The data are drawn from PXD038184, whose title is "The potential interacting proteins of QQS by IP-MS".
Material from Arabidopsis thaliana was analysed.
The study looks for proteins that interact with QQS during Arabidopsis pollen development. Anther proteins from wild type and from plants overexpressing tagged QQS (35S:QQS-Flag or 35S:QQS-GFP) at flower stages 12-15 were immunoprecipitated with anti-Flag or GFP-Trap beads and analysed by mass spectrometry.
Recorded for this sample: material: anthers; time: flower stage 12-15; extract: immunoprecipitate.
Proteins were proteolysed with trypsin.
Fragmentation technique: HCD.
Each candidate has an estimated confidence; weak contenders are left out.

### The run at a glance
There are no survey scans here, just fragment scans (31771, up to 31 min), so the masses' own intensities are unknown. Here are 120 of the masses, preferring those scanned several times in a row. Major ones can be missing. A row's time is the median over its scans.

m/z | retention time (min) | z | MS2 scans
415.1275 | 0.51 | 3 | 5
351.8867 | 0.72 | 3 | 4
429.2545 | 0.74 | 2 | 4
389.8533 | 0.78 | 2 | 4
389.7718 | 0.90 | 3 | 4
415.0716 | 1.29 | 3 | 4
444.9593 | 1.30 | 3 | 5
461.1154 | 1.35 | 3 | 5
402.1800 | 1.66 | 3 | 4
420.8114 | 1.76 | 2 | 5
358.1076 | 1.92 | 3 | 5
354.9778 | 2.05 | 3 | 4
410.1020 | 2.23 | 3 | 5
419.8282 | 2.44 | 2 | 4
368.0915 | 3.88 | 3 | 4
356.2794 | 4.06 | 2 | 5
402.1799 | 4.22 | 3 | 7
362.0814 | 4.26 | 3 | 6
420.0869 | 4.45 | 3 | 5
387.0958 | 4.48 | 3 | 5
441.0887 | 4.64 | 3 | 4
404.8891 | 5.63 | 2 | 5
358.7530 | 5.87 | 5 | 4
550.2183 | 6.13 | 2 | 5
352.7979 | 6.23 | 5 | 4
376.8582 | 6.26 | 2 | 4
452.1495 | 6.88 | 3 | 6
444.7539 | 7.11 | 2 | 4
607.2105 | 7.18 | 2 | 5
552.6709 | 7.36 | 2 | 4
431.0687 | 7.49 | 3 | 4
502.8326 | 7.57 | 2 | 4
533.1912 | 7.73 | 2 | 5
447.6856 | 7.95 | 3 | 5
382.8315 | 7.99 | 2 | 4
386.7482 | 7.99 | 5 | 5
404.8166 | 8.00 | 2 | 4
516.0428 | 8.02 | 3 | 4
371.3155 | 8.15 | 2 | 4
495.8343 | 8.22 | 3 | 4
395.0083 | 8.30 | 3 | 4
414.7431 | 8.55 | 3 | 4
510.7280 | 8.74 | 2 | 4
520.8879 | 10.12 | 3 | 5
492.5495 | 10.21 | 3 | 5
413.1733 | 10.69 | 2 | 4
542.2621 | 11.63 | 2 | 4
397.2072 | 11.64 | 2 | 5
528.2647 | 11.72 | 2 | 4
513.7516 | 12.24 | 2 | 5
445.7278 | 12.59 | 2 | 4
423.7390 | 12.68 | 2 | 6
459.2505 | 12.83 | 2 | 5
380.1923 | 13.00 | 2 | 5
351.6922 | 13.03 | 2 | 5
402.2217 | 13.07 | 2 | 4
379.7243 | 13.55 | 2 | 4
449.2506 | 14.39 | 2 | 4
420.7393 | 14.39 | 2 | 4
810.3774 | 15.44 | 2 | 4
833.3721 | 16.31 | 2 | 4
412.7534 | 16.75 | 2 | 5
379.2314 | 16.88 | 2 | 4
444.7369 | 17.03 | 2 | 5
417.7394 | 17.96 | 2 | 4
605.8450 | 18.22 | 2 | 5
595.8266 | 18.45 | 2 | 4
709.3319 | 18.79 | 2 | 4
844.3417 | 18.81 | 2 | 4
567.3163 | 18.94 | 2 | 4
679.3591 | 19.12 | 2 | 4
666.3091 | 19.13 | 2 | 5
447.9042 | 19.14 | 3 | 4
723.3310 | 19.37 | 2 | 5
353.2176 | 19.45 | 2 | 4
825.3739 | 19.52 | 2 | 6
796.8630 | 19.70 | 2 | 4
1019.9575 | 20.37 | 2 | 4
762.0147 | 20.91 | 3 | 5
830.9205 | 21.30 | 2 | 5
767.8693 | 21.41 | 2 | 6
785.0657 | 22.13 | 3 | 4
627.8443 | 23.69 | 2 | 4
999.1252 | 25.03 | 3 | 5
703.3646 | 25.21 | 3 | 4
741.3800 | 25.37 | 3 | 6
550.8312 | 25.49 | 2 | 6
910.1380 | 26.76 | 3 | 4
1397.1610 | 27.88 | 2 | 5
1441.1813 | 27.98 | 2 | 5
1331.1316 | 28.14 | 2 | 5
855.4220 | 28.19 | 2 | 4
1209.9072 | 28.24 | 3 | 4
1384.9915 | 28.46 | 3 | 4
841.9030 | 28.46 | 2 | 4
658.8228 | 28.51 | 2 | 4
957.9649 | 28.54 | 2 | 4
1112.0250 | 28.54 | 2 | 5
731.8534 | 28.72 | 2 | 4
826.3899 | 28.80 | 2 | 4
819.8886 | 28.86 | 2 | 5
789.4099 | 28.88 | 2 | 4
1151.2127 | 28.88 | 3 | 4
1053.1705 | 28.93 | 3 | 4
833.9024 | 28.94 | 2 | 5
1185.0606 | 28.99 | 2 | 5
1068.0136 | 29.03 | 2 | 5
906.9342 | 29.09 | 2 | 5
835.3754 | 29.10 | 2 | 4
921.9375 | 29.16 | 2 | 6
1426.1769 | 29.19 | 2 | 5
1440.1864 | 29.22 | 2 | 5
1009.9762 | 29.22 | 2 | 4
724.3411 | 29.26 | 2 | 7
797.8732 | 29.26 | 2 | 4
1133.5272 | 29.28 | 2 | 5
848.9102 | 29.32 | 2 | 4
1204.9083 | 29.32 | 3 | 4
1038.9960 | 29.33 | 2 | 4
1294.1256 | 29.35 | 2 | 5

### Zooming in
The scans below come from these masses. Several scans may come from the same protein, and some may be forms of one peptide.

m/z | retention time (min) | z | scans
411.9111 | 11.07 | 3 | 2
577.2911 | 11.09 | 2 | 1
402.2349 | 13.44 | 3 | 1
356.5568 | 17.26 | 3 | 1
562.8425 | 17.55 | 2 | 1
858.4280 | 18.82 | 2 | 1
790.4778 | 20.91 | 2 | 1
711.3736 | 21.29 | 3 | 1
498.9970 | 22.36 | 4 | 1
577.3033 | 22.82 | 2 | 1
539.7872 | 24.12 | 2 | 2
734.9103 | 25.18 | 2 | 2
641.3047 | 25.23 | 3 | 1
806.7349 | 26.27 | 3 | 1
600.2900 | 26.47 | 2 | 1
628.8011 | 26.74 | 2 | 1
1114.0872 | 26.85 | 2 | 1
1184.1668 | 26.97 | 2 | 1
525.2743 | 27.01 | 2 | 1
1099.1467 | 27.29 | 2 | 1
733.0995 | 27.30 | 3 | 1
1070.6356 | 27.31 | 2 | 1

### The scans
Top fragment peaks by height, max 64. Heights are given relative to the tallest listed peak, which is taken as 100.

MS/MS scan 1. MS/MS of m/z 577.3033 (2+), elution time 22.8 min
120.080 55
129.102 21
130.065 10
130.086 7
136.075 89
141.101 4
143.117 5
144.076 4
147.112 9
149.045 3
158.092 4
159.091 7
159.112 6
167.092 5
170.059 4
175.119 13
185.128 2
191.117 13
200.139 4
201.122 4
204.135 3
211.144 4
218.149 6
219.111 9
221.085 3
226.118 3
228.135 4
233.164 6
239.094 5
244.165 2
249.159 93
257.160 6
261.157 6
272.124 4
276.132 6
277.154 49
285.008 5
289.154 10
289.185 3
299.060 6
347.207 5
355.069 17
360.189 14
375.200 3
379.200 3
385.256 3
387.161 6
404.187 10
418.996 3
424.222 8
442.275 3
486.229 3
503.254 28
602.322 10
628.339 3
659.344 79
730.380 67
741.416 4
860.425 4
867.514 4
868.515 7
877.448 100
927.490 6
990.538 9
Peak annotations: [(175.119, "y1 +R"), (404.187, "y3 +D[Carbamidomethyl]G"), (503.254, "y4 +V"), (602.322, "y5 +V"), (659.344, "y6 +G"), (730.380, "y7 +A"), (877.448, "y8 +F"), (990.538, "y9 +L"), (277.154, "b2 +YL"), (424.222, "b3 +F"), (158.092, "y1-17"), (387.161, "y3-17"), (486.229, "y4-17"), (860.425, "y8-17"), (249.159, "a2"), (191.117, "int FA-28"), (219.111, "int FA"), (228.135, "int AGV"), (233.164, "int LF-28"), (261.157, "int LF"), (272.124, "int VD[Carbamidomethyl]"), (276.132, "int FAG"), (375.200, "int FAGV"), (120.080, "imm F"), (136.075, "imm Y")]
Best hit: YLFAGVVD[Carbamidomethyl]GR, 65%
From: 5-methyltetrahydropteroyltriglutamate--homocysteine methyltransferase 1 (MS1, O50008) (or a close relative), if the peptide is right

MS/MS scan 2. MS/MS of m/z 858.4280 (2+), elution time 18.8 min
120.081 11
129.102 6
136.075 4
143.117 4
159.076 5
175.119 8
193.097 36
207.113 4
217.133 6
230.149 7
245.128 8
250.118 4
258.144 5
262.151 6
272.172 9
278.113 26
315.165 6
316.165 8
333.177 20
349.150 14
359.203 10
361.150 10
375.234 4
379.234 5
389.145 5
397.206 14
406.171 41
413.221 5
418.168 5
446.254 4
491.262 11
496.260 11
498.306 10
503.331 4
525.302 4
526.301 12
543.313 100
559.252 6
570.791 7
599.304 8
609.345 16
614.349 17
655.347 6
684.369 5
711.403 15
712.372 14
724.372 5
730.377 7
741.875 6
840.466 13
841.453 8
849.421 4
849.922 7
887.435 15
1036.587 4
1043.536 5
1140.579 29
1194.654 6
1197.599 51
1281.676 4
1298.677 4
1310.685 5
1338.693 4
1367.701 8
Peak annotations: [(175.119, "y1 +R"), (272.172, "y2 +P"), (359.203, "y3 +S"), (496.260, "y4 +H"), (609.345, "y5 +I"), (724.372, "y6 +D"), (887.435, "y7 +Y"), (1140.579, "y10 +PGV"), (570.791, "y10^2"), (1197.599, "y11 +G"), (599.304, "y11^2"), (1310.685, "y12 +I"), (1367.701, "y13 +G"), (278.113, "b2 +[Carbamidomethyl]-YG"), (349.150, "b3 +A"), (406.171, "b4 +G"), (193.097, "a1"), (250.118, "a2"), (849.421, "precursor-18^2"), (849.922, "precursor-17^2"), (136.075, "imm Y")]
Best hit: [Carbamidomethyl]-YGAGIGPGVYDIHSPR, 70%
From: 5-methyltetrahydropteroyltriglutamate--homocysteine methyltransferase 1 (MS1, O50008) (or a close relative), if the peptide is right

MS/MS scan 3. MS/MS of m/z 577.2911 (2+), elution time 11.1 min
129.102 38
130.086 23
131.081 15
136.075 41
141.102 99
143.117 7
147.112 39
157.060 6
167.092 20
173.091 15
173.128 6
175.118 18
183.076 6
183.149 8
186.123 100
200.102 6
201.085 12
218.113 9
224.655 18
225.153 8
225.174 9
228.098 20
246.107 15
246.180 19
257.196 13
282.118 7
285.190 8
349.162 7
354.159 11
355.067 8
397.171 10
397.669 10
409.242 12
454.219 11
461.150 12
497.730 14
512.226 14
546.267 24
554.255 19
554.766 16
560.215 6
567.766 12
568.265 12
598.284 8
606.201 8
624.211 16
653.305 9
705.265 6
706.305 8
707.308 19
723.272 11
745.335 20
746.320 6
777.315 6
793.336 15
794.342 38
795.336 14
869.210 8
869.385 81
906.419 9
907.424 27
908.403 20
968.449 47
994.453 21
Peak annotations: [(147.112, "y1 +K"), (246.180, "y2 +V"), (409.242, "y3 +Y"), (653.305, "y5 +ED"), (869.385, "y7 +SE"), (968.449, "y8 +V"), (186.123, "b1 +[Carbamidomethyl]-K"), (285.190, "b2 +V"), (745.335, "b6"), (908.403, "b7 +Y"), (129.102, "y1-18"), (130.086, "y1-17"), (257.196, "a2"), (461.150, "int SEED"), (136.075, "imm Y")]
Best hit: [Carbamidomethyl]-KVSEEDYVK, 75% / K[Carbamidomethyl]VSEEDYVK, 15%
The doubt is over which residue is modified.
From: 5-methyltetrahydropteroyltriglutamate--homocysteine methyltransferase 1 (MS1, O50008)

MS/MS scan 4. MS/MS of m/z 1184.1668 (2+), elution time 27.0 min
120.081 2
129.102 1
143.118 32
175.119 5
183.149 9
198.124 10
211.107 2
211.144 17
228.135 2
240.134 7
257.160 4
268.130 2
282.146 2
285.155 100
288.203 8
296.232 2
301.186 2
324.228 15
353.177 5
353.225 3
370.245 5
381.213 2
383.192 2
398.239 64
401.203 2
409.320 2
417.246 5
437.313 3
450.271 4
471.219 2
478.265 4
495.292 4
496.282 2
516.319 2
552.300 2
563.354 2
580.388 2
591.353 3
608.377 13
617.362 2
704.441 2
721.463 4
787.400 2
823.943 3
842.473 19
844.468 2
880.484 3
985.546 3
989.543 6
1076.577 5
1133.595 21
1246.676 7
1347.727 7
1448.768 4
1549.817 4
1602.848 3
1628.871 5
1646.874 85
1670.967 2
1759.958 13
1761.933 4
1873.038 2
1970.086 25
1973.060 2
Peak annotations: [(175.119, "y1 +R"), (288.203, "y2 +L"), (417.246, "y3 +E"), (516.319, "y4 +V"), (617.362, "y5 +T"), (842.473, "y7 +PQ"), (989.543, "y8 +F"), (1076.577, "y9 +S"), (1133.595, "y10 +G"), (1246.676, "y11 +I"), (1347.727, "y12 +T"), (1448.768, "y13 +T"), (1549.817, "y14 +T"), (1646.874, "y15 +P"), (823.943, "y15^2"), (1759.958, "y16 +L"), (880.484, "y16^2"), (1873.038, "y17 +I"), (1970.086, "y18 +P"), (985.546, "y18^2"), (285.155, "b2 +[Carbamidomethyl]-LN"), (398.239, "b3 +L"), (495.292, "b4 +P"), (608.377, "b5 +I"), (721.463, "b6 +L"), (1628.871, "y15-18"), (268.130, "b2-17"), (381.213, "b3-17"), (478.265, "b4-17"), (591.353, "b5-17"), (704.441, "b6-17"), (143.118, "a1"), (257.160, "a2"), (370.245, "a3"), (183.149, "int LP-28"), (211.144, "int LP"), (228.135, "int NL"), (324.228, "int LPI"), (401.203, "int PTTT"), (437.313, "int LPIL"), (120.081, "imm F")]
Best hit: [Carbamidomethyl]-LNLPILPTTTIGSFPQTVELR, 55%
From: 5-methyltetrahydropteroyltriglutamate--homocysteine methyltransferase 1 (MS1, O50008) (or a close relative), if the peptide is right

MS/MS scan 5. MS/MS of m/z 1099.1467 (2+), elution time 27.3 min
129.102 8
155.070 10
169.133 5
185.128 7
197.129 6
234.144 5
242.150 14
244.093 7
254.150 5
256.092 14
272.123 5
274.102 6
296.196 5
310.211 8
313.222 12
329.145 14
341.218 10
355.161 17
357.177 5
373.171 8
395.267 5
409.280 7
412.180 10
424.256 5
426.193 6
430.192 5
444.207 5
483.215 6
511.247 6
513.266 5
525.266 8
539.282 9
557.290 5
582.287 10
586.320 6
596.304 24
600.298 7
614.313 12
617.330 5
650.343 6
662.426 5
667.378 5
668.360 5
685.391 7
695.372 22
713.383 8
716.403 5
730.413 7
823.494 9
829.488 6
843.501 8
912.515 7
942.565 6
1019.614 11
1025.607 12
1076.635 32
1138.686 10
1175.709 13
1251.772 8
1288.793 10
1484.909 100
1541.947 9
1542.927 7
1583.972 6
Peak annotations: [(234.144, "y2 +SK"), (823.494, "y7"), (1019.614, "y9 +PV"), (1076.635, "y10 +G"), (1175.709, "y11 +V"), (1288.793, "y12 +L"), (1484.909, "y14 +PV"), (1583.972, "y15 +V"), (185.128, "b2 +AL"), (242.150, "b3 +G"), (341.218, "b4 +V"), (513.266, "b5 +D[Carbamidomethyl]"), (614.313, "b6 +T"), (713.383, "b7 +V"), (129.102, "y1-18"), (596.304, "b6-18"), (695.372, "b7-18"), (313.222, "a4"), (586.320, "a6"), (685.391, "a7"), (169.133, "int VP-28"), (197.129, "int VP"), (254.150, "int VGP"), (256.092, "int D[Carbamidomethyl]T-18"), (272.123, "int VD[Carbamidomethyl]"), (274.102, "int D[Carbamidomethyl]T"), (296.196, "int VPV"), (310.211, "int PVL"), (329.145, "int GVD[Carbamidomethyl]"), (355.161, "int VD[Carbamidomethyl]T-18"), (373.171, "int VD[Carbamidomethyl]T"), (409.280, "int VPVL"), (430.192, "int GVD[Carbamidomethyl]T")]
Best hit: ALGVD[Carbamidomethyl]TVPVLVGPVSYLLLSK, 90%
From: 5-methyltetrahydropteroyltriglutamate--homocysteine methyltransferase 1 (MS1, O50008)

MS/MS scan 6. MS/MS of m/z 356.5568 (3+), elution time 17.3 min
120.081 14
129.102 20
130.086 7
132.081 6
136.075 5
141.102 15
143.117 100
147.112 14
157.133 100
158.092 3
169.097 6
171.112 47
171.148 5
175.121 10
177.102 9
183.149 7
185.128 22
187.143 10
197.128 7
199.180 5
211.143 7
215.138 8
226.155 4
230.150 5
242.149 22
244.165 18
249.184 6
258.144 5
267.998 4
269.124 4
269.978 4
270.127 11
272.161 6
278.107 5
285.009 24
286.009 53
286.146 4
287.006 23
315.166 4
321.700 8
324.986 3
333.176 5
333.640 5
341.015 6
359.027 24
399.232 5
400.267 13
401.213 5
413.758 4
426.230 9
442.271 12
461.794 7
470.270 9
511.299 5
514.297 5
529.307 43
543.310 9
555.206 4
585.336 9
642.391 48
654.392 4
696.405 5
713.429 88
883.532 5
Peak annotations: [(147.112, "y1 +K"), (244.165, "y2 +P"), (400.267, "y3 +R"), (529.307, "y4 +E"), (642.391, "y5 +L"), (321.700, "y5^2"), (713.429, "y6 +A"), (413.758, "y7^2 +L"), (883.532, "y8 +G"), (442.271, "y8^2"), (185.128, "b2 +AL"), (242.149, "b3 +G"), (129.102, "y1-18"), (130.086, "y1-17"), (226.155, "y2-18"), (511.299, "y4-18"), (696.405, "y6-17"), (157.133, "a2"), (143.117, "int LG-28"), (171.112, "int LG"), (399.232, "int LER"), (470.270, "int ALER")]
Best hit: ALGLALERPK, 99%
From: Citrate synthase 4, mitochondrial (CSY4, P20115)

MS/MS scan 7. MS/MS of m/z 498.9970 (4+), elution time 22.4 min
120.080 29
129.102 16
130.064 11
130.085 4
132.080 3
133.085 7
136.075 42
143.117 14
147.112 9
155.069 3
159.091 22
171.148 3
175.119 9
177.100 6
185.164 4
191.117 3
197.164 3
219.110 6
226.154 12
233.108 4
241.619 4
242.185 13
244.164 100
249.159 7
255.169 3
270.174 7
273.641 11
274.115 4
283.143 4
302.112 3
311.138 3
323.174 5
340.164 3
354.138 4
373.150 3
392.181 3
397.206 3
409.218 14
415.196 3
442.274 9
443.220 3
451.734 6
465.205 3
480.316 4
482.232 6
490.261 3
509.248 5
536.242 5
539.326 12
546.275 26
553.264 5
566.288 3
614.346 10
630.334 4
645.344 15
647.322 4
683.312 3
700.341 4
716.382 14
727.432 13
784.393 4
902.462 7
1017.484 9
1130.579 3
Peak annotations: [(175.119, "y1 +R"), (409.218, "y3 +SF"), (546.275, "y4 +H"), (273.641, "y4^2"), (645.344, "y5 +V"), (323.174, "y5^2"), (716.382, "y6 +A"), (902.462, "y7 +W"), (451.734, "y7^2"), (1017.484, "y8 +D"), (509.248, "y8^2"), (1130.579, "y9 +L"), (647.322, "y10^2 +Y"), (482.232, "b4"), (241.619, "b4^2"), (553.264, "b5 +A"), (700.341, "b6 +F"), (443.220, "y7-17^2"), (465.205, "b4-17"), (233.108, "b4-17^2"), (536.242, "b5-17"), (683.312, "b6-17"), (191.117, "int AF-28"), (219.110, "int AF"), (274.115, "int DW-28"), (283.143, "int FY-28"), (302.112, "int DW"), (311.138, "int FY"), (354.138, "int SEH"), (373.150, "int DWA"), (392.181, "int YLD"), (415.196, "int LDW"), (120.080, "imm F"), (136.075, "imm Y"), (159.091, "imm W")]
Best hit: KSEHAFYLDWAVHSFR, 99%
From: 5-methyltetrahydropteroyltriglutamate--homocysteine methyltransferase 1 (MS1, O50008)

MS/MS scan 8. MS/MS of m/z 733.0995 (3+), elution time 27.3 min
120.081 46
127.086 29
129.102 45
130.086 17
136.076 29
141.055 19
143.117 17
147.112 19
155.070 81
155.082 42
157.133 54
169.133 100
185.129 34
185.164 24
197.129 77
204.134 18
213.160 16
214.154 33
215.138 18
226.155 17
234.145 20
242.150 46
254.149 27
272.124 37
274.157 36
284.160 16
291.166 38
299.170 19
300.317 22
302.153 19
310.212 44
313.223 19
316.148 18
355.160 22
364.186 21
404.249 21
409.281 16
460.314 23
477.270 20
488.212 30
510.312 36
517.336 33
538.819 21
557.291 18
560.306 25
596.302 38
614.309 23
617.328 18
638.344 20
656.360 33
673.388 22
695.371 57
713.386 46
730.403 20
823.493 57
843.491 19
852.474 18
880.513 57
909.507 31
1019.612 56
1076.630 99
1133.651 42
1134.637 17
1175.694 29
Peak annotations: [(147.112, "y1 +K"), (234.145, "y2 +S"), (460.314, "y4 +LL"), (823.493, "y7 +SYL"), (1019.612, "y9 +PV"), (510.312, "y9^2"), (1076.630, "y10 +G"), (538.819, "y10^2"), (1175.694, "y11 +V"), (242.150, "b2 +[Carbamidomethyl]-AL"), (299.170, "b3 +G"), (614.309, "b6 +VDT"), (713.386, "b7 +V"), (909.507, "b9 +PV"), (129.102, "y1-18"), (130.086, "y1-17"), (596.302, "b6-18"), (695.371, "b7-18"), (214.154, "a2"), (254.149, "int VGP"), (272.124, "int GVD"), (284.160, "int PVS"), (310.212, "int PVL"), (316.148, "int VDT"), (364.186, "int SYL"), (409.281, "int VPVL"), (477.270, "int SYLL"), (560.306, "int PVSYL"), (673.388, "int PVSYLL"), (136.076, "imm Y")]
Best hit: [Carbamidomethyl]-ALGVDTVPVLVGPVSYLLLSK, 35% / ALGVD[Carbamidomethyl]TVPVLVGPVSYLLLSK, 30%
The doubt is over which residue is modified.
From: 5-methyltetrahydropteroyltriglutamate--homocysteine methyltransferase 1 (MS1, O50008), if the peptide is right

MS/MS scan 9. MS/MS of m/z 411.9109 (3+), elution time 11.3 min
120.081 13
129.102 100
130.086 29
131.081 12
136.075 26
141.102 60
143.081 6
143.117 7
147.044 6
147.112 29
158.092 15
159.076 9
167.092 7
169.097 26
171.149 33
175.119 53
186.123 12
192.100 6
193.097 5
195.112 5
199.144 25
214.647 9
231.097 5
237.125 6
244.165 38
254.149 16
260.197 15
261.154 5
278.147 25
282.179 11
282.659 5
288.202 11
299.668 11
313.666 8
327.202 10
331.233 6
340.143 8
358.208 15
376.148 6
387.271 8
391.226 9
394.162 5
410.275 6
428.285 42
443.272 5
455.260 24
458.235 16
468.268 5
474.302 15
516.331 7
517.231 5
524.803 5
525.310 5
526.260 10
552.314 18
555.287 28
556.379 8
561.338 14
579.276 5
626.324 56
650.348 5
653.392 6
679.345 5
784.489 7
Peak annotations: [(147.112, "y1 +K"), (260.197, "y2 +L"), (331.233, "y3 +A"), (428.285, "y4 +P"), (214.647, "y4^2"), (556.379, "y5 +K"), (784.489, "y7 +EV"), (443.272, "y8^2 +T"), (524.803, "y9^2 +Y"), (186.123, "b1 +[Carbamidomethyl]-K"), (579.276, "b4 +YTE"), (129.102, "y1-18"), (130.086, "y1-17"), (410.275, "y4-18"), (136.075, "imm Y")]
Best hit: [Carbamidomethyl]-KYTEVKPALK, 70% / K[Carbamidomethyl]YTEVKPALK, 20%
The doubt is over which residue is modified.
From: 5-methyltetrahydropteroyltriglutamate--homocysteine methyltransferase 1 (MS1, O50008) (or a close relative)

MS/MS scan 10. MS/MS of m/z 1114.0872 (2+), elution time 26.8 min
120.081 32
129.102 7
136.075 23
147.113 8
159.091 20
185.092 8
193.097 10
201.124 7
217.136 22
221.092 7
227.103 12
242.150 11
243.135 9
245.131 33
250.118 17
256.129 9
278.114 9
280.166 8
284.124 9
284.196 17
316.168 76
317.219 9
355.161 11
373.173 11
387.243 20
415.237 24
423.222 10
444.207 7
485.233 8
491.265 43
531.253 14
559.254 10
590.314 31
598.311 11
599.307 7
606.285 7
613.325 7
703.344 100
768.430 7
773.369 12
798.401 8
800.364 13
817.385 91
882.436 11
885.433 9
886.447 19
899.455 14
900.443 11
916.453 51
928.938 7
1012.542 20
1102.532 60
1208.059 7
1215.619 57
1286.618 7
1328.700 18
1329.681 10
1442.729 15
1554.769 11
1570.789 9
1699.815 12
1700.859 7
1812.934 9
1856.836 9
Peak annotations: [(147.113, "y1 +K"), (317.219, "y3 +GL"), (491.265, "y4 +C[Propionamide]"), (606.285, "y5 +D"), (703.344, "y6 +P"), (817.385, "y7 +N"), (916.453, "y8 +V"), (1102.532, "y9 +W"), (1215.619, "y10 +L"), (1328.700, "y11 +I"), (1442.729, "y12 +N"), (1570.789, "y13 +Q"), (1812.934, "y15 +LE"), (245.131, "b2 +ML"), (316.168, "b3 +A"), (415.237, "b4 +V"), (899.455, "b8"), (1012.542, "b9 +I"), (129.102, "y1-18"), (800.364, "y7-17"), (599.307, "y10-18^2"), (882.436, "b8-17"), (217.136, "a2"), (387.243, "a4"), (243.135, "int LE"), (284.196, "int LAV"), (485.233, "int LEQN"), (159.091, "imm W")]
Best hit: MLAVLEQNILWVNPDC[Propionamide]GLK, 90%
From: 5-methyltetrahydropteroyltriglutamate--homocysteine methyltransferase 1 (MS1, O50008) (or a close relative)

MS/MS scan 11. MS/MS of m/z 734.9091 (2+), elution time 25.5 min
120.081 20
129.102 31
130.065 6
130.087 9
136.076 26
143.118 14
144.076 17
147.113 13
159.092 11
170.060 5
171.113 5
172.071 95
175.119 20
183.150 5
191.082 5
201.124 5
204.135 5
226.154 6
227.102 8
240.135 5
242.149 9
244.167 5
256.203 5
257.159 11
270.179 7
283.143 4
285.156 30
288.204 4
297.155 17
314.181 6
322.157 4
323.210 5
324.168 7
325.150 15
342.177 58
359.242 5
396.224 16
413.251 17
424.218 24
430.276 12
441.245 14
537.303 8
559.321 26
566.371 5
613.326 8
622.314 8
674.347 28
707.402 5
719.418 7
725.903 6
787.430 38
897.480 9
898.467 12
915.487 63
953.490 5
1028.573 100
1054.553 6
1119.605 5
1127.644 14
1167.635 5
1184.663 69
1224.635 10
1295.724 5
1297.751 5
Peak annotations: [(175.119, "y1 +R"), (288.204, "y2 +L"), (359.242, "y3 +A"), (430.276, "y4 +A"), (559.321, "y5 +E"), (674.347, "y6 +D"), (787.430, "y7 +I"), (915.487, "y8 +Q"), (1028.573, "y9 +I"), (1127.644, "y10 +V"), (1184.663, "y11 +G"), (1297.751, "y12 +I"), (172.071, "b2 +[Carbamidomethyl]-GG"), (285.156, "b3 +I"), (342.177, "b4 +G"), (441.245, "b5 +V"), (413.251, "y4-17"), (897.480, "y8-18"), (898.467, "y8-17"), (1167.635, "y11-17"), (324.168, "b4-18"), (144.076, "a2"), (257.159, "a3"), (314.181, "a4"), (725.903, "precursor-18^2"), (143.118, "int GI-28"), (171.113, "int GI"), (242.149, "int IQ"), (270.179, "int IGV")]
Best hit: [Carbamidomethyl]-GGIGVIQIDEAALR, 70%
From: 5-methyltetrahydropteroyltriglutamate--homocysteine methyltransferase 1 (MS1, O50008) (or a close relative), if the peptide is right

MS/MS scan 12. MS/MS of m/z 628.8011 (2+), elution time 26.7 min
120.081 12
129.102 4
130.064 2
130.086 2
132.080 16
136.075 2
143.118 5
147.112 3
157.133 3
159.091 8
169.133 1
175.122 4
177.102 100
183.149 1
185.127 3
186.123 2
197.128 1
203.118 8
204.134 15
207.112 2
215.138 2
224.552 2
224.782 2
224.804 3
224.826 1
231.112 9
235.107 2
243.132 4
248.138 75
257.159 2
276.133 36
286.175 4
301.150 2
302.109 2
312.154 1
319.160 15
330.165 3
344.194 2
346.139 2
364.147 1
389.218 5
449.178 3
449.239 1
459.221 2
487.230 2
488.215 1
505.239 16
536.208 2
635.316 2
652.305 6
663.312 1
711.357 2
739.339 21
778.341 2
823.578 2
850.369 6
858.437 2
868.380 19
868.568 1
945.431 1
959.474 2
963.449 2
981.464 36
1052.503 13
Peak annotations: [(147.112, "y1 +K"), (204.134, "y2 +G"), (319.160, "y3 +D"), (505.239, "y4 +W"), (652.305, "y5 +F"), (739.339, "y6 +S"), (868.380, "y7 +E"), (981.464, "y8 +L"), (1052.503, "y9 +A"), (276.133, "b2 +[Carbamidomethyl]-FA"), (389.218, "b3 +L"), (129.102, "y1-18"), (130.086, "y1-17"), (186.123, "y2-18"), (301.150, "y3-18"), (487.230, "y4-18"), (488.215, "y4-17"), (850.369, "y7-18"), (963.449, "y8-18"), (177.102, "a1"), (248.138, "a2"), (157.133, "int AL-28"), (185.127, "int AL"), (207.112, "int SF-28"), (215.138, "int LE-28"), (235.107, "int SF"), (243.132, "int LE"), (312.154, "int LES-18"), (330.165, "int LES"), (346.139, "int ESF-18"), (364.147, "int ESF"), (449.178, "int FWD"), (120.081, "imm F"), (159.091, "imm W")]
Best hit: [Carbamidomethyl]-FALESFWDGK, 85%
From: 5-methyltetrahydropteroyltriglutamate--homocysteine methyltransferase 1 (MS1, O50008) (or a close relative)

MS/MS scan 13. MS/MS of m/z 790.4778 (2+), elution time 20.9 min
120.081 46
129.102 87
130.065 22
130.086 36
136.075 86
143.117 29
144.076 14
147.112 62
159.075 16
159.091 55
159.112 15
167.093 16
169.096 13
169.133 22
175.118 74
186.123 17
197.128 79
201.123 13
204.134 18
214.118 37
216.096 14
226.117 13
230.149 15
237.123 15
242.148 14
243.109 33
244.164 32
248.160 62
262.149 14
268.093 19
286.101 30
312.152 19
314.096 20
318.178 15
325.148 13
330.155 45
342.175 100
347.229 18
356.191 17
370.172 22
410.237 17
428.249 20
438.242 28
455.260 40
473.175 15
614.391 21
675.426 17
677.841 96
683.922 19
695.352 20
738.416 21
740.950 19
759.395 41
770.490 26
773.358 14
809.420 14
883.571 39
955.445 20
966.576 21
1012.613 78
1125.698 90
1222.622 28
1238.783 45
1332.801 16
Peak annotations: [(147.112, "y1 +K"), (248.160, "y2 +T"), (347.229, "y3 +V"), (614.391, "y6 +PGI"), (770.490, "y7 +R"), (883.571, "y8 +I"), (1012.613, "y9 +E"), (1125.698, "y10 +I"), (1238.783, "y11 +L"), (683.922, "y12^2 +Q"), (740.950, "y13^2 +N"), (214.118, "b2 +VN"), (342.175, "b3 +Q"), (455.260, "b4 +L"), (966.576, "b8"), (1332.801, "b12"), (129.102, "y1-18"), (130.086, "y1-17"), (230.149, "y2-18"), (325.148, "b3-17"), (186.123, "a2"), (356.191, "int NQL")]
Best hit: VNQLIEIRPGIVTK, 99%
From: protein-synthesizing GTPase (At1g04170, A0A384KBB6)

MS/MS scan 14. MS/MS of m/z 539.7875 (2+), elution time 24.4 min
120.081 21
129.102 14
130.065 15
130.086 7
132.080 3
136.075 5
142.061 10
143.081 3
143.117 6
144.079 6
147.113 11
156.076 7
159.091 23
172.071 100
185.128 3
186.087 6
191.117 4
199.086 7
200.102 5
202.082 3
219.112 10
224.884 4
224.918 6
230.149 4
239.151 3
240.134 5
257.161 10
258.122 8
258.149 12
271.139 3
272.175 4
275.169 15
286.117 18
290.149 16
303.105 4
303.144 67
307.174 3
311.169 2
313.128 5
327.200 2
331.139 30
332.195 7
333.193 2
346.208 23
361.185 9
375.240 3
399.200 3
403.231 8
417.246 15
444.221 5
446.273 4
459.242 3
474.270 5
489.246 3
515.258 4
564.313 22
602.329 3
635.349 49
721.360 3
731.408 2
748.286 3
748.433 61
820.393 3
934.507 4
Peak annotations: [(147.113, "y1 +K"), (275.169, "y2 +Q"), (346.208, "y3 +A"), (417.246, "y4 +A"), (564.313, "y5 +F"), (635.349, "y6 +A"), (748.433, "y7 +L"), (934.507, "y8 +W"), (331.139, "b2 +[Carbamidomethyl]-SW"), (444.221, "b3 +L"), (515.258, "b4 +A"), (129.102, "y1-18"), (130.086, "y1-17"), (257.161, "y2-18"), (731.408, "y7-17"), (459.242, "y8-17^2"), (313.128, "b2-18"), (303.144, "a2"), (143.081, "int AA"), (185.128, "int LA"), (191.117, "int AF-28"), (200.102, "int AQ"), (219.112, "int AF"), (271.139, "int AAQ"), (290.149, "int AFA"), (332.195, "int LAF"), (361.185, "int AFAA"), (403.231, "int LAFA"), (120.081, "imm F"), (159.091, "imm W")]
Best hit: [Carbamidomethyl]-SWLAFAAQK, 85%
From: 5-methyltetrahydropteroyltriglutamate--homocysteine methyltransferase 1 (MS1, O50008) (or a close relative)

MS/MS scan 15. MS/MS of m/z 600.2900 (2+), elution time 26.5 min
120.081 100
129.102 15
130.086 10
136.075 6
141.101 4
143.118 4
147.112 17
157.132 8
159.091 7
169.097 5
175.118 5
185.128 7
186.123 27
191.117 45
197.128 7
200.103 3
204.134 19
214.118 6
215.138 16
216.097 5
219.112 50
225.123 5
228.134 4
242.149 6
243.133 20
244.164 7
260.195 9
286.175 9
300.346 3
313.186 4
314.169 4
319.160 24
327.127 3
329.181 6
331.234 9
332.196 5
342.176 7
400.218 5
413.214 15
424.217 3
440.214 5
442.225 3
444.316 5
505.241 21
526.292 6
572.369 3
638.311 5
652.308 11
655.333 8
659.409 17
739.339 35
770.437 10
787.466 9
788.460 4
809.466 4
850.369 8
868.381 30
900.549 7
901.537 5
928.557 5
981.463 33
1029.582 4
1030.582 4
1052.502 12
Against scan 12, the neutral mass is about 57.02 Da lighter. The peaks in common include that scan's y2, y3, y4, y5, y6, y7, y8 and y9. Shifted by that mass: scan 12's b2 to 219.112, b3 to 332.196.
Peak annotations: [(147.112, "y1 +K"), (204.134, "y2 +G"), (319.160, "y3 +D"), (505.241, "y4 +W"), (652.308, "y5 +F"), (739.339, "y6 +S"), (868.381, "y7 +E"), (981.463, "y8 +L"), (1052.502, "y9 +A"), (219.112, "b2 +FA"), (332.196, "b3 +L"), (129.102, "y1-18"), (130.086, "y1-17"), (186.123, "y2-18"), (850.369, "y7-18"), (191.117, "a2"), (157.132, "int AL-28"), (185.128, "int AL"), (215.138, "int LE-28"), (225.123, "int LE-18"), (243.133, "int LE"), (314.169, "int ALE"), (120.081, "imm F"), (159.091, "imm W")]
Best hit: FALESFWDGK, 99%
From: 5-methyltetrahydropteroyltriglutamate--homocysteine methyltransferase 1 (MS1, O50008) (or a close relative)

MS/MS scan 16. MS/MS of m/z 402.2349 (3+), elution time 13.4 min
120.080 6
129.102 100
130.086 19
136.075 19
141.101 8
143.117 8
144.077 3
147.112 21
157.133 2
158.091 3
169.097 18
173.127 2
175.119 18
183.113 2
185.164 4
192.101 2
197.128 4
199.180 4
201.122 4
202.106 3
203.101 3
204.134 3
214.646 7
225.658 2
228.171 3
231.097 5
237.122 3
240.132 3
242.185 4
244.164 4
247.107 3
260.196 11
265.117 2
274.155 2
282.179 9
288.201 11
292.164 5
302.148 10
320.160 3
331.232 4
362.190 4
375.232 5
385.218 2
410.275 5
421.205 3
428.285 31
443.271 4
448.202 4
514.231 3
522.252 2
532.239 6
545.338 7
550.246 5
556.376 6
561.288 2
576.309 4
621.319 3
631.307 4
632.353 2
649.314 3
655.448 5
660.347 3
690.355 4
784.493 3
Peak annotations: [(147.112, "y1 +K"), (260.196, "y2 +L"), (331.232, "y3 +A"), (428.285, "y4 +P"), (214.646, "y4^2"), (556.376, "y5 +K"), (655.448, "y6 +V"), (784.493, "y7 +E"), (443.271, "y8^2 +T"), (320.160, "b2 +[Formyl]-KY"), (421.205, "b3 +T"), (550.246, "b4 +E"), (649.314, "b5 +V"), (130.086, "y1-17"), (242.185, "y2-18"), (410.275, "y4-18"), (302.148, "b2-18"), (202.106, "b3-18^2"), (532.239, "b4-18"), (631.307, "b5-18"), (129.102, "a1"), (292.164, "a2"), (522.252, "a4"), (621.319, "a5"), (141.101, "int PA-28"), (169.097, "int PA"), (203.101, "int TE-28"), (228.171, "int VK"), (231.097, "int TE"), (237.122, "int YT-28"), (247.107, "int YT-18"), (265.117, "int YT"), (282.179, "int PAL"), (136.075, "imm Y")]
Best hit: [Formyl]-KYTEVKPALK, 85%
From: 5-methyltetrahydropteroyltriglutamate--homocysteine methyltransferase 1 (MS1, O50008) (or a close relative)

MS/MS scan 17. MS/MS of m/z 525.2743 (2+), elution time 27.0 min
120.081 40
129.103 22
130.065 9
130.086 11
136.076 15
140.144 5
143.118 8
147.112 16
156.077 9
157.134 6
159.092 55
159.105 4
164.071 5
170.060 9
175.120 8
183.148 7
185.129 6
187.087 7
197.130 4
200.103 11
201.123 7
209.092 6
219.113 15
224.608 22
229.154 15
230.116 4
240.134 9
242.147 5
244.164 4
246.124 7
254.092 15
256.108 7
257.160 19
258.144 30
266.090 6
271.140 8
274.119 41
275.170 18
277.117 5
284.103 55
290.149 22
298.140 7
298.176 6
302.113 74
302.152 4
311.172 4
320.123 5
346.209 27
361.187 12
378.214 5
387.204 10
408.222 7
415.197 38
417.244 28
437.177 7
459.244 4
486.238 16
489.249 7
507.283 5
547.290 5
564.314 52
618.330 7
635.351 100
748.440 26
Compared with scan 14, this peptide measures about 29.03 Da lighter. Recurring here: that scan's y1, y2, y3, y4, y5, y6 and y7. Shifted by that mass: that scan's b2 to 302.113, b3 to 415.197, b4 to 486.238.
Peak annotations: [(147.112, "y1 +K"), (275.170, "y2 +Q"), (346.209, "y3 +A"), (417.244, "y4 +A"), (564.314, "y5 +F"), (635.351, "y6 +A"), (748.440, "y7 +L"), (302.113, "b2 +[Formyl]-SW"), (415.197, "b3 +L"), (486.238, "b4 +A"), (129.103, "y1-18"), (130.086, "y1-17"), (257.160, "y2-18"), (258.144, "y2-17"), (547.290, "y5-17"), (618.330, "y6-17"), (459.244, "y8-17^2"), (284.103, "b2-18"), (274.119, "a2"), (387.204, "a3"), (157.134, "int LA-28"), (185.129, "int LA"), (200.103, "int AQ"), (219.113, "int AF"), (271.140, "int AAQ"), (290.149, "int AFA"), (361.187, "int AFAA"), (120.081, "imm F"), (159.092, "imm W")]
Best hit: [Formyl]-SWLAFAAQK, 90%
From: 5-methyltetrahydropteroyltriglutamate--homocysteine methyltransferase 1 (MS1, O50008) (or a close relative)

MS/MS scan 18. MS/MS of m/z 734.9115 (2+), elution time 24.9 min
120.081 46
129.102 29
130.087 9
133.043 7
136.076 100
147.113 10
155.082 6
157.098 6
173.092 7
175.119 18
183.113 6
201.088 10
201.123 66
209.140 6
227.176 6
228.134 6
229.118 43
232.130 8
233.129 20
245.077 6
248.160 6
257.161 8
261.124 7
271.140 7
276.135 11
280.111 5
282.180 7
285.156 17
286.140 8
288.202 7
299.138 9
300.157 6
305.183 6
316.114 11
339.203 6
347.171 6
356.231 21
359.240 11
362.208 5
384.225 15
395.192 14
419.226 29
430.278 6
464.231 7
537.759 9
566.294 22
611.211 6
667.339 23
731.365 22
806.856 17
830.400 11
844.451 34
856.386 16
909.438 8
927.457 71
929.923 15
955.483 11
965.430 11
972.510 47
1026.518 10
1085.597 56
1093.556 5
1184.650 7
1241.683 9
Peak annotations: [(175.119, "y1 +R"), (288.202, "y2 +L"), (359.240, "y3 +A"), (430.278, "y4 +A"), (731.365, "y6 +D[Carbamidomethyl]E"), (844.451, "y7 +I"), (972.510, "y8 +Q"), (1085.597, "y9 +I"), (1184.650, "y10 +V"), (1241.683, "y11 +G"), (228.134, "b3 +GGI"), (285.156, "b4 +G"), (384.225, "b5 +V"), (955.483, "y8-17"), (1093.556, "b11-17"), (257.161, "a4"), (356.231, "a5")]
Best hit: GGIGVIQID[Carbamidomethyl]EAALR, 40% / GGIGVIQIDE[Carbamidomethyl]AALR, 35%
The doubt is over which residue is modified.
From: 5-methyltetrahydropteroyltriglutamate--homocysteine methyltransferase 1 (MS1, O50008) (or a close relative), if the peptide is right

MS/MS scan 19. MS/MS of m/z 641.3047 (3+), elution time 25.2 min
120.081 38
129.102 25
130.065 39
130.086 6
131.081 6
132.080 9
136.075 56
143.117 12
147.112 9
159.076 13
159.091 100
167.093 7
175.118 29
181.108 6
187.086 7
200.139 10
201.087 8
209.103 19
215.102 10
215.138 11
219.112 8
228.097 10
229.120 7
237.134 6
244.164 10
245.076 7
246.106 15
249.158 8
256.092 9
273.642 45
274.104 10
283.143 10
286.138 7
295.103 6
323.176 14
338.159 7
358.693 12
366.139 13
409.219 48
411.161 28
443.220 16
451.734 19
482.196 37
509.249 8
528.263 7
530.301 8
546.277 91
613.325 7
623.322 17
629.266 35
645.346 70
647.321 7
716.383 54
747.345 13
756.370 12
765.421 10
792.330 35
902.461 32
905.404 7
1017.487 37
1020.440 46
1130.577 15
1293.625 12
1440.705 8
Peak annotations: [(175.118, "y1 +R"), (409.219, "y3 +SF"), (546.277, "y4 +H"), (273.642, "y4^2"), (645.346, "y5 +V"), (323.176, "y5^2"), (716.383, "y6 +A"), (358.693, "y6^2"), (902.461, "y7 +W"), (451.734, "y7^2"), (1017.487, "y8 +D"), (509.249, "y8^2"), (1130.577, "y9 +L"), (1293.625, "y10 +Y"), (647.321, "y10^2"), (1440.705, "y11 +F"), (756.370, "y12^2 +A"), (274.104, "b2 +[Carbamidomethyl]-SE"), (411.161, "b3 +H"), (482.196, "b4 +A"), (629.266, "b5 +F"), (792.330, "b6 +Y"), (905.404, "b7 +L"), (1020.440, "b8 +D"), (528.263, "y4-18"), (443.220, "y7-17^2"), (256.092, "b2-18"), (246.106, "a2"), (181.108, "int HA-28"), (209.103, "int HA"), (219.112, "int AF"), (229.120, "int LD"), (237.134, "int VH"), (120.081, "imm F"), (136.075, "imm Y"), (159.091, "imm W")]
Best hit: [Carbamidomethyl]-SEHAFYLDWAVHSFR, 45% / SE[Carbamidomethyl]HAFYLDWAVHSFR, 25%
The doubt is over which residue is modified.
From: 5-methyltetrahydropteroyltriglutamate--homocysteine methyltransferase 1 (MS1, O50008), if the peptide is right

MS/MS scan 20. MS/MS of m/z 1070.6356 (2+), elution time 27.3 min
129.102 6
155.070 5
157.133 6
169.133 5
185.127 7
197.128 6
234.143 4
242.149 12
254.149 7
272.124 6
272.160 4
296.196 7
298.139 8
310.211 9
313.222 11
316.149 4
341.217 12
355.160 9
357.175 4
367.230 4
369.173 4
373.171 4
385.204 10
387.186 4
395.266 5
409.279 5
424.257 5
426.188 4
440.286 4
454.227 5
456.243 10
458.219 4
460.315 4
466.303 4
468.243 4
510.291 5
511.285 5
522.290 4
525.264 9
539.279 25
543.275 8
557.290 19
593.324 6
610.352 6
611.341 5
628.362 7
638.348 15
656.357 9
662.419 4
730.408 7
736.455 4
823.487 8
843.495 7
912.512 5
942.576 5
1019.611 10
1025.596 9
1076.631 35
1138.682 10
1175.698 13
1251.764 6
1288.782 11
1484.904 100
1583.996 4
Compared with scan 5, this peptide measures about 57.02 Da lighter. Recurring here: that scan's b4, y2, y7, y9, y10, y11, y12 and y14. Shifted by that mass: scan 5's b5 to 456.243, b6 to 557.290, b7 to 656.357.
Peak annotations: [(234.143, "y2 +SK"), (460.315, "y4 +LL"), (736.455, "y6 +YL"), (823.487, "y7 +S"), (1019.611, "y9 +PV"), (1076.631, "y10 +G"), (1175.698, "y11 +V"), (1288.782, "y12 +L"), (1484.904, "y14 +PV"), (185.127, "b2 +AL"), (242.149, "b3 +G"), (341.217, "b4 +V"), (456.243, "b5 +D"), (557.290, "b6 +T"), (656.357, "b7 +V"), (129.102, "y1-18"), (539.279, "b6-18"), (638.348, "b7-18"), (157.133, "a2"), (313.222, "a4"), (628.362, "a7"), (169.133, "int VP-28"), (197.128, "int VP"), (254.149, "int VGP"), (272.124, "int GVD"), (296.196, "int VPV"), (298.139, "int VDT-18"), (310.211, "int PVL"), (316.149, "int VDT"), (367.230, "int LVGP"), (373.171, "int GVDT"), (385.204, "int LGVD"), (409.279, "int VPVL"), (466.303, "int PVLVG")]
Best hit: ALGVDTVPVLVGPVSYLLLSK, 99%
From: 5-methyltetrahydropteroyltriglutamate--homocysteine methyltransferase 1 (MS1, O50008)

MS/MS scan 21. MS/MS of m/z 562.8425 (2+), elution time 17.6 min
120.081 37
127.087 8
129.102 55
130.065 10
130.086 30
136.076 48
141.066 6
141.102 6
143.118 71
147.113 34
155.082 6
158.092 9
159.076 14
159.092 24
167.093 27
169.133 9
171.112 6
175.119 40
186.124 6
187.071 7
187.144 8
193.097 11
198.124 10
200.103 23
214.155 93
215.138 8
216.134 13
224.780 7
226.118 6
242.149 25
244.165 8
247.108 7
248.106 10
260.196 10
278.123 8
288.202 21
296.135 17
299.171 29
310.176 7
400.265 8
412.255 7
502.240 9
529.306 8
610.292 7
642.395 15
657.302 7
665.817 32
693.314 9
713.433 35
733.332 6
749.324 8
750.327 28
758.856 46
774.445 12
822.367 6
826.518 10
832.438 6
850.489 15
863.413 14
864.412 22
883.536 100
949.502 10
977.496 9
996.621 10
Compared with scan 6, the neutral mass is about 57.02 Da heavier. The peaks in common include that scan's y1, y2, y3, y4, y5, y6 and y8. Shifted by that mass: scan 6's b2 to 242.149, b3 to 299.171.
Peak annotations: [(147.113, "y1 +K"), (244.165, "y2 +P"), (400.265, "y3 +R"), (529.306, "y4 +E"), (642.395, "y5 +L"), (713.433, "y6 +A"), (826.518, "y7 +L"), (883.536, "y8 +G"), (996.621, "y9 +L"), (242.149, "b2 +[Carbamidomethyl]-AL"), (299.171, "b3 +G"), (412.255, "b4 +L"), (129.102, "y1-18"), (130.086, "y1-17"), (214.155, "a2")]
Best hit: [Carbamidomethyl]-ALGLALERPK, 75%
From: Citrate synthase 4, mitochondrial (CSY4, P20115), if the peptide is right

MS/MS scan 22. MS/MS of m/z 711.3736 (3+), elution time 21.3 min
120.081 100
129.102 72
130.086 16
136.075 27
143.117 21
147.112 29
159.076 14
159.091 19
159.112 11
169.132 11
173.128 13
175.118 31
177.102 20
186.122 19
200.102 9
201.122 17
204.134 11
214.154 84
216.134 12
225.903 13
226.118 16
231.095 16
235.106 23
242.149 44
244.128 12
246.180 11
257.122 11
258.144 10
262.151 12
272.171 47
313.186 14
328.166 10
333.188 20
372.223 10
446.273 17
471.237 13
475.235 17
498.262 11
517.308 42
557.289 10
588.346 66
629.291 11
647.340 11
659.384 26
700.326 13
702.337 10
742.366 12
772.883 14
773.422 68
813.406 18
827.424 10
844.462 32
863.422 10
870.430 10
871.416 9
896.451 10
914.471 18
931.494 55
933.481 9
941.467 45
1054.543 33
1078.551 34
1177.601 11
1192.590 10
Peak annotations: [(175.118, "y1 +R"), (262.151, "y2 +S"), (333.188, "y3 +A"), (446.273, "y4 +L"), (517.308, "y5 +A"), (588.346, "y6 +A"), (659.384, "y7 +A"), (773.422, "y8 +N"), (844.462, "y9 +A"), (931.494, "y10 +S"), (1078.551, "y11 +F"), (242.149, "b2 +[Carbamidomethyl]-AL"), (313.186, "b3 +A"), (498.262, "b5 +GQ"), (870.430, "b8 +KDE"), (941.467, "b9 +A"), (471.237, "b9^2"), (1054.543, "b10 +L"), (772.883, "b15^2"), (914.471, "y10-17"), (214.154, "a2"), (159.076, "int SA"), (216.134, "int KD-28"), (235.106, "int FS"), (244.128, "int KD"), (257.122, "int AGQ"), (120.081, "imm F")]
Best hit: [Carbamidomethyl]-ALAGQKDEALFSANAAALASR, 70%
From: 5-methyltetrahydropteroyltriglutamate--homocysteine methyltransferase 1 (MS1, O50008), if the peptide is right

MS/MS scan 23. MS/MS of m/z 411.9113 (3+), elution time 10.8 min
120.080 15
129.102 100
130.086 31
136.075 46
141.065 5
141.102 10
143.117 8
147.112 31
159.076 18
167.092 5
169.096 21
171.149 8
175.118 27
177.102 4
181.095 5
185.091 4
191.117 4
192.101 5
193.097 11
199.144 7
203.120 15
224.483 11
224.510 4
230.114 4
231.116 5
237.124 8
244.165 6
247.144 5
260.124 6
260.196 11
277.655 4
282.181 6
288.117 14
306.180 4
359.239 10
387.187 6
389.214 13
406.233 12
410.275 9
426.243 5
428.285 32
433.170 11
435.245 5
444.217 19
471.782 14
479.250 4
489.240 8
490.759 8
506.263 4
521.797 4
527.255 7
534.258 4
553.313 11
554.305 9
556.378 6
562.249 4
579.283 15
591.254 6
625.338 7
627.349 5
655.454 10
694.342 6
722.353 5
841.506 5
Compared with scan 16, the neutral mass is about 29.03 Da heavier. Shared peaks include that scan's y1, y2, y4 and y5.
Peak annotations: [(147.112, "y1 +K"), (260.196, "y2 +L"), (428.285, "y4 +PA"), (556.378, "y5 +K"), (841.506, "y7 +E[Carbamidomethyl]V"), (471.782, "y8^2 +T"), (553.313, "y9^2 +Y"), (129.102, "y1-18"), (130.086, "y1-17"), (410.275, "y4-18"), (562.249, "b4-17"), (479.250, "b8-17^2"), (406.233, "precursor-17^3"), (282.181, "int PAL"), (387.187, "int TE[Carbamidomethyl]V"), (136.075, "imm Y")]
Best hit: KYTE[Carbamidomethyl]VKPALK, 75%
From: 5-methyltetrahydropteroyltriglutamate--homocysteine methyltransferase 1 (MS1, O50008) (or a close relative), if the peptide is right

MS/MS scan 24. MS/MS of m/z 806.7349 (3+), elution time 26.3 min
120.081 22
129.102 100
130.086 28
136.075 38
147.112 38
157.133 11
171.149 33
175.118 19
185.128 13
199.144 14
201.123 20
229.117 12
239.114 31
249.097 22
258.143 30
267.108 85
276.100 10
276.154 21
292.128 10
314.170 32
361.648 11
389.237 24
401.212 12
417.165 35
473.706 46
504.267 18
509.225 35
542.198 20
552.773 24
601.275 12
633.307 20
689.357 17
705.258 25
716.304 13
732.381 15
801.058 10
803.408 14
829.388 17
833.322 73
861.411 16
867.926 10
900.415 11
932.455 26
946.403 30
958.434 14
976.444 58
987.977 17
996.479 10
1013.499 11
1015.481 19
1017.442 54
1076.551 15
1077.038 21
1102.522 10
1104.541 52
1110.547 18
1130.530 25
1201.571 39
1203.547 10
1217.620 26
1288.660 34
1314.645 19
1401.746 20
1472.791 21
Peak annotations: [(147.112, "y1 +K"), (276.154, "y2 +E"), (389.237, "y3 +L"), (504.267, "y4 +D"), (633.307, "y5 +E"), (732.381, "y6 +V"), (861.411, "y7 +E"), (976.444, "y8 +D"), (1104.541, "y9 +K"), (552.773, "y9^2"), (1217.620, "y10 +I"), (1288.660, "y11 +A"), (1401.746, "y12 +L"), (1472.791, "y13 +A"), (1076.551, "y18^2"), (267.108, "b2 +HE"), (542.198, "b4 +TC[Propionamide]"), (705.258, "b5 +Y"), (833.322, "b6 +Q"), (417.165, "b6^2"), (946.403, "b7 +I"), (473.706, "b7^2"), (1017.442, "b8 +A"), (509.225, "b8^2"), (1130.530, "b9 +L"), (1201.571, "b10 +A"), (1314.645, "b11 +I"), (1015.481, "b17^2"), (129.102, "y1-18"), (130.086, "y1-17"), (258.143, "y2-18"), (958.434, "y8-18"), (249.097, "b2-18"), (239.114, "a2"), (801.058, "precursor-17^3"), (157.133, "int IA-28"), (185.128, "int IA"), (201.123, "int EV-28"), (229.117, "int EV"), (276.100, "int TC[Propionamide]"), (292.128, "int YQ"), (136.075, "imm Y")]
Best hit: HETC[Propionamide]YQIALAIKDEVEDLEK, 75%
From: 5-methyltetrahydropteroyltriglutamate--homocysteine methyltransferase 1 (MS1, O50008) (or a close relative), if the peptide is right

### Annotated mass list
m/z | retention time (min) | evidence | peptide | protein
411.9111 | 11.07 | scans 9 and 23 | KYTE[Carbamidomethyl]VKPALK (uncertain) | MS1 (or a close relative), if the peptide is right
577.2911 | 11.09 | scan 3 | [Carbamidomethyl]-KVSEEDYVK (site uncertain) | MS1
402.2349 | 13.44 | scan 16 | [Formyl]-KYTEVKPALK | MS1 (or a close relative)
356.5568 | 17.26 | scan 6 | ALGLALERPK | CSY4
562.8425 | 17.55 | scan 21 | [Carbamidomethyl]-ALGLALERPK (uncertain) | CSY4, if the peptide is right
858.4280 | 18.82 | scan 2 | [Carbamidomethyl]-YGAGIGPGVYDIHSPR (uncertain) | MS1 (or a close relative), if the peptide is right
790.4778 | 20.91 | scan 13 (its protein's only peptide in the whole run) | VNQLIEIRPGIVTK | protein-synthesizing GTPase (A0A384KBB6) (rests on one peptide)
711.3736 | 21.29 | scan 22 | [Carbamidomethyl]-ALAGQKDEALFSANAAALASR (uncertain) | MS1, if the peptide is right
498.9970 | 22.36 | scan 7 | KSEHAFYLDWAVHSFR | MS1
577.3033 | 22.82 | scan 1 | YLFAGVVD[Carbamidomethyl]GR (uncertain) | MS1 (or a close relative), if the peptide is right
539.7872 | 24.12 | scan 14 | [Carbamidomethyl]-SWLAFAAQK | MS1 (or a close relative)
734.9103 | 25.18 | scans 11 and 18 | [Carbamidomethyl]-GGIGVIQIDEAALR (uncertain) | MS1 (or a close relative), if the peptide is right
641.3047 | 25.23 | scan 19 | [Carbamidomethyl]-SEHAFYLDWAVHSFR (only a guess) | MS1, if the peptide is right
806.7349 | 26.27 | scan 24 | HETC[Propionamide]YQIALAIKDEVEDLEK (uncertain) | MS1 (or a close relative), if the peptide is right
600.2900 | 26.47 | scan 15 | FALESFWDGK | MS1 (or a close relative)
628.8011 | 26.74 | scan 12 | [Carbamidomethyl]-FALESFWDGK | MS1 (or a close relative)
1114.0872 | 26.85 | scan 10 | MLAVLEQNILWVNPDC[Propionamide]GLK | MS1 (or a close relative)
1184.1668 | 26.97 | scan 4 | [Carbamidomethyl]-LNLPILPTTTIGSFPQTVELR (uncertain) | MS1 (or a close relative), if the peptide is right
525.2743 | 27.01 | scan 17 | [Formyl]-SWLAFAAQK | MS1 (or a close relative)
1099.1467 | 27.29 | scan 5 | ALGVD[Carbamidomethyl]TVPVLVGPVSYLLLSK | MS1
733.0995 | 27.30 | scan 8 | [Carbamidomethyl]-ALGVDTVPVLVGPVSYLLLSK (only a guess) | MS1, if the peptide is right
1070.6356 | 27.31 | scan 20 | ALGVDTVPVLVGPVSYLLLSK | MS1

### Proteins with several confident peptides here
- Scans 3, 5, 7, 9, 10, 12, 14, 15, 16, 17 and 20: 7 peptides of 5-methyltetrahydropteroyltriglutamate--homocysteine methyltransferase 1 (MS1, O50008). These scans cover residues 19-28, 146-166, 349-357, 457-465, 617-632, 718-736 and 739-748 of its 765 residues. 4 of the peptides could also come from a close relative. Scans 1, 2, 4, 8, 11, 18, 19, 22, 23 and 24 may belong here too.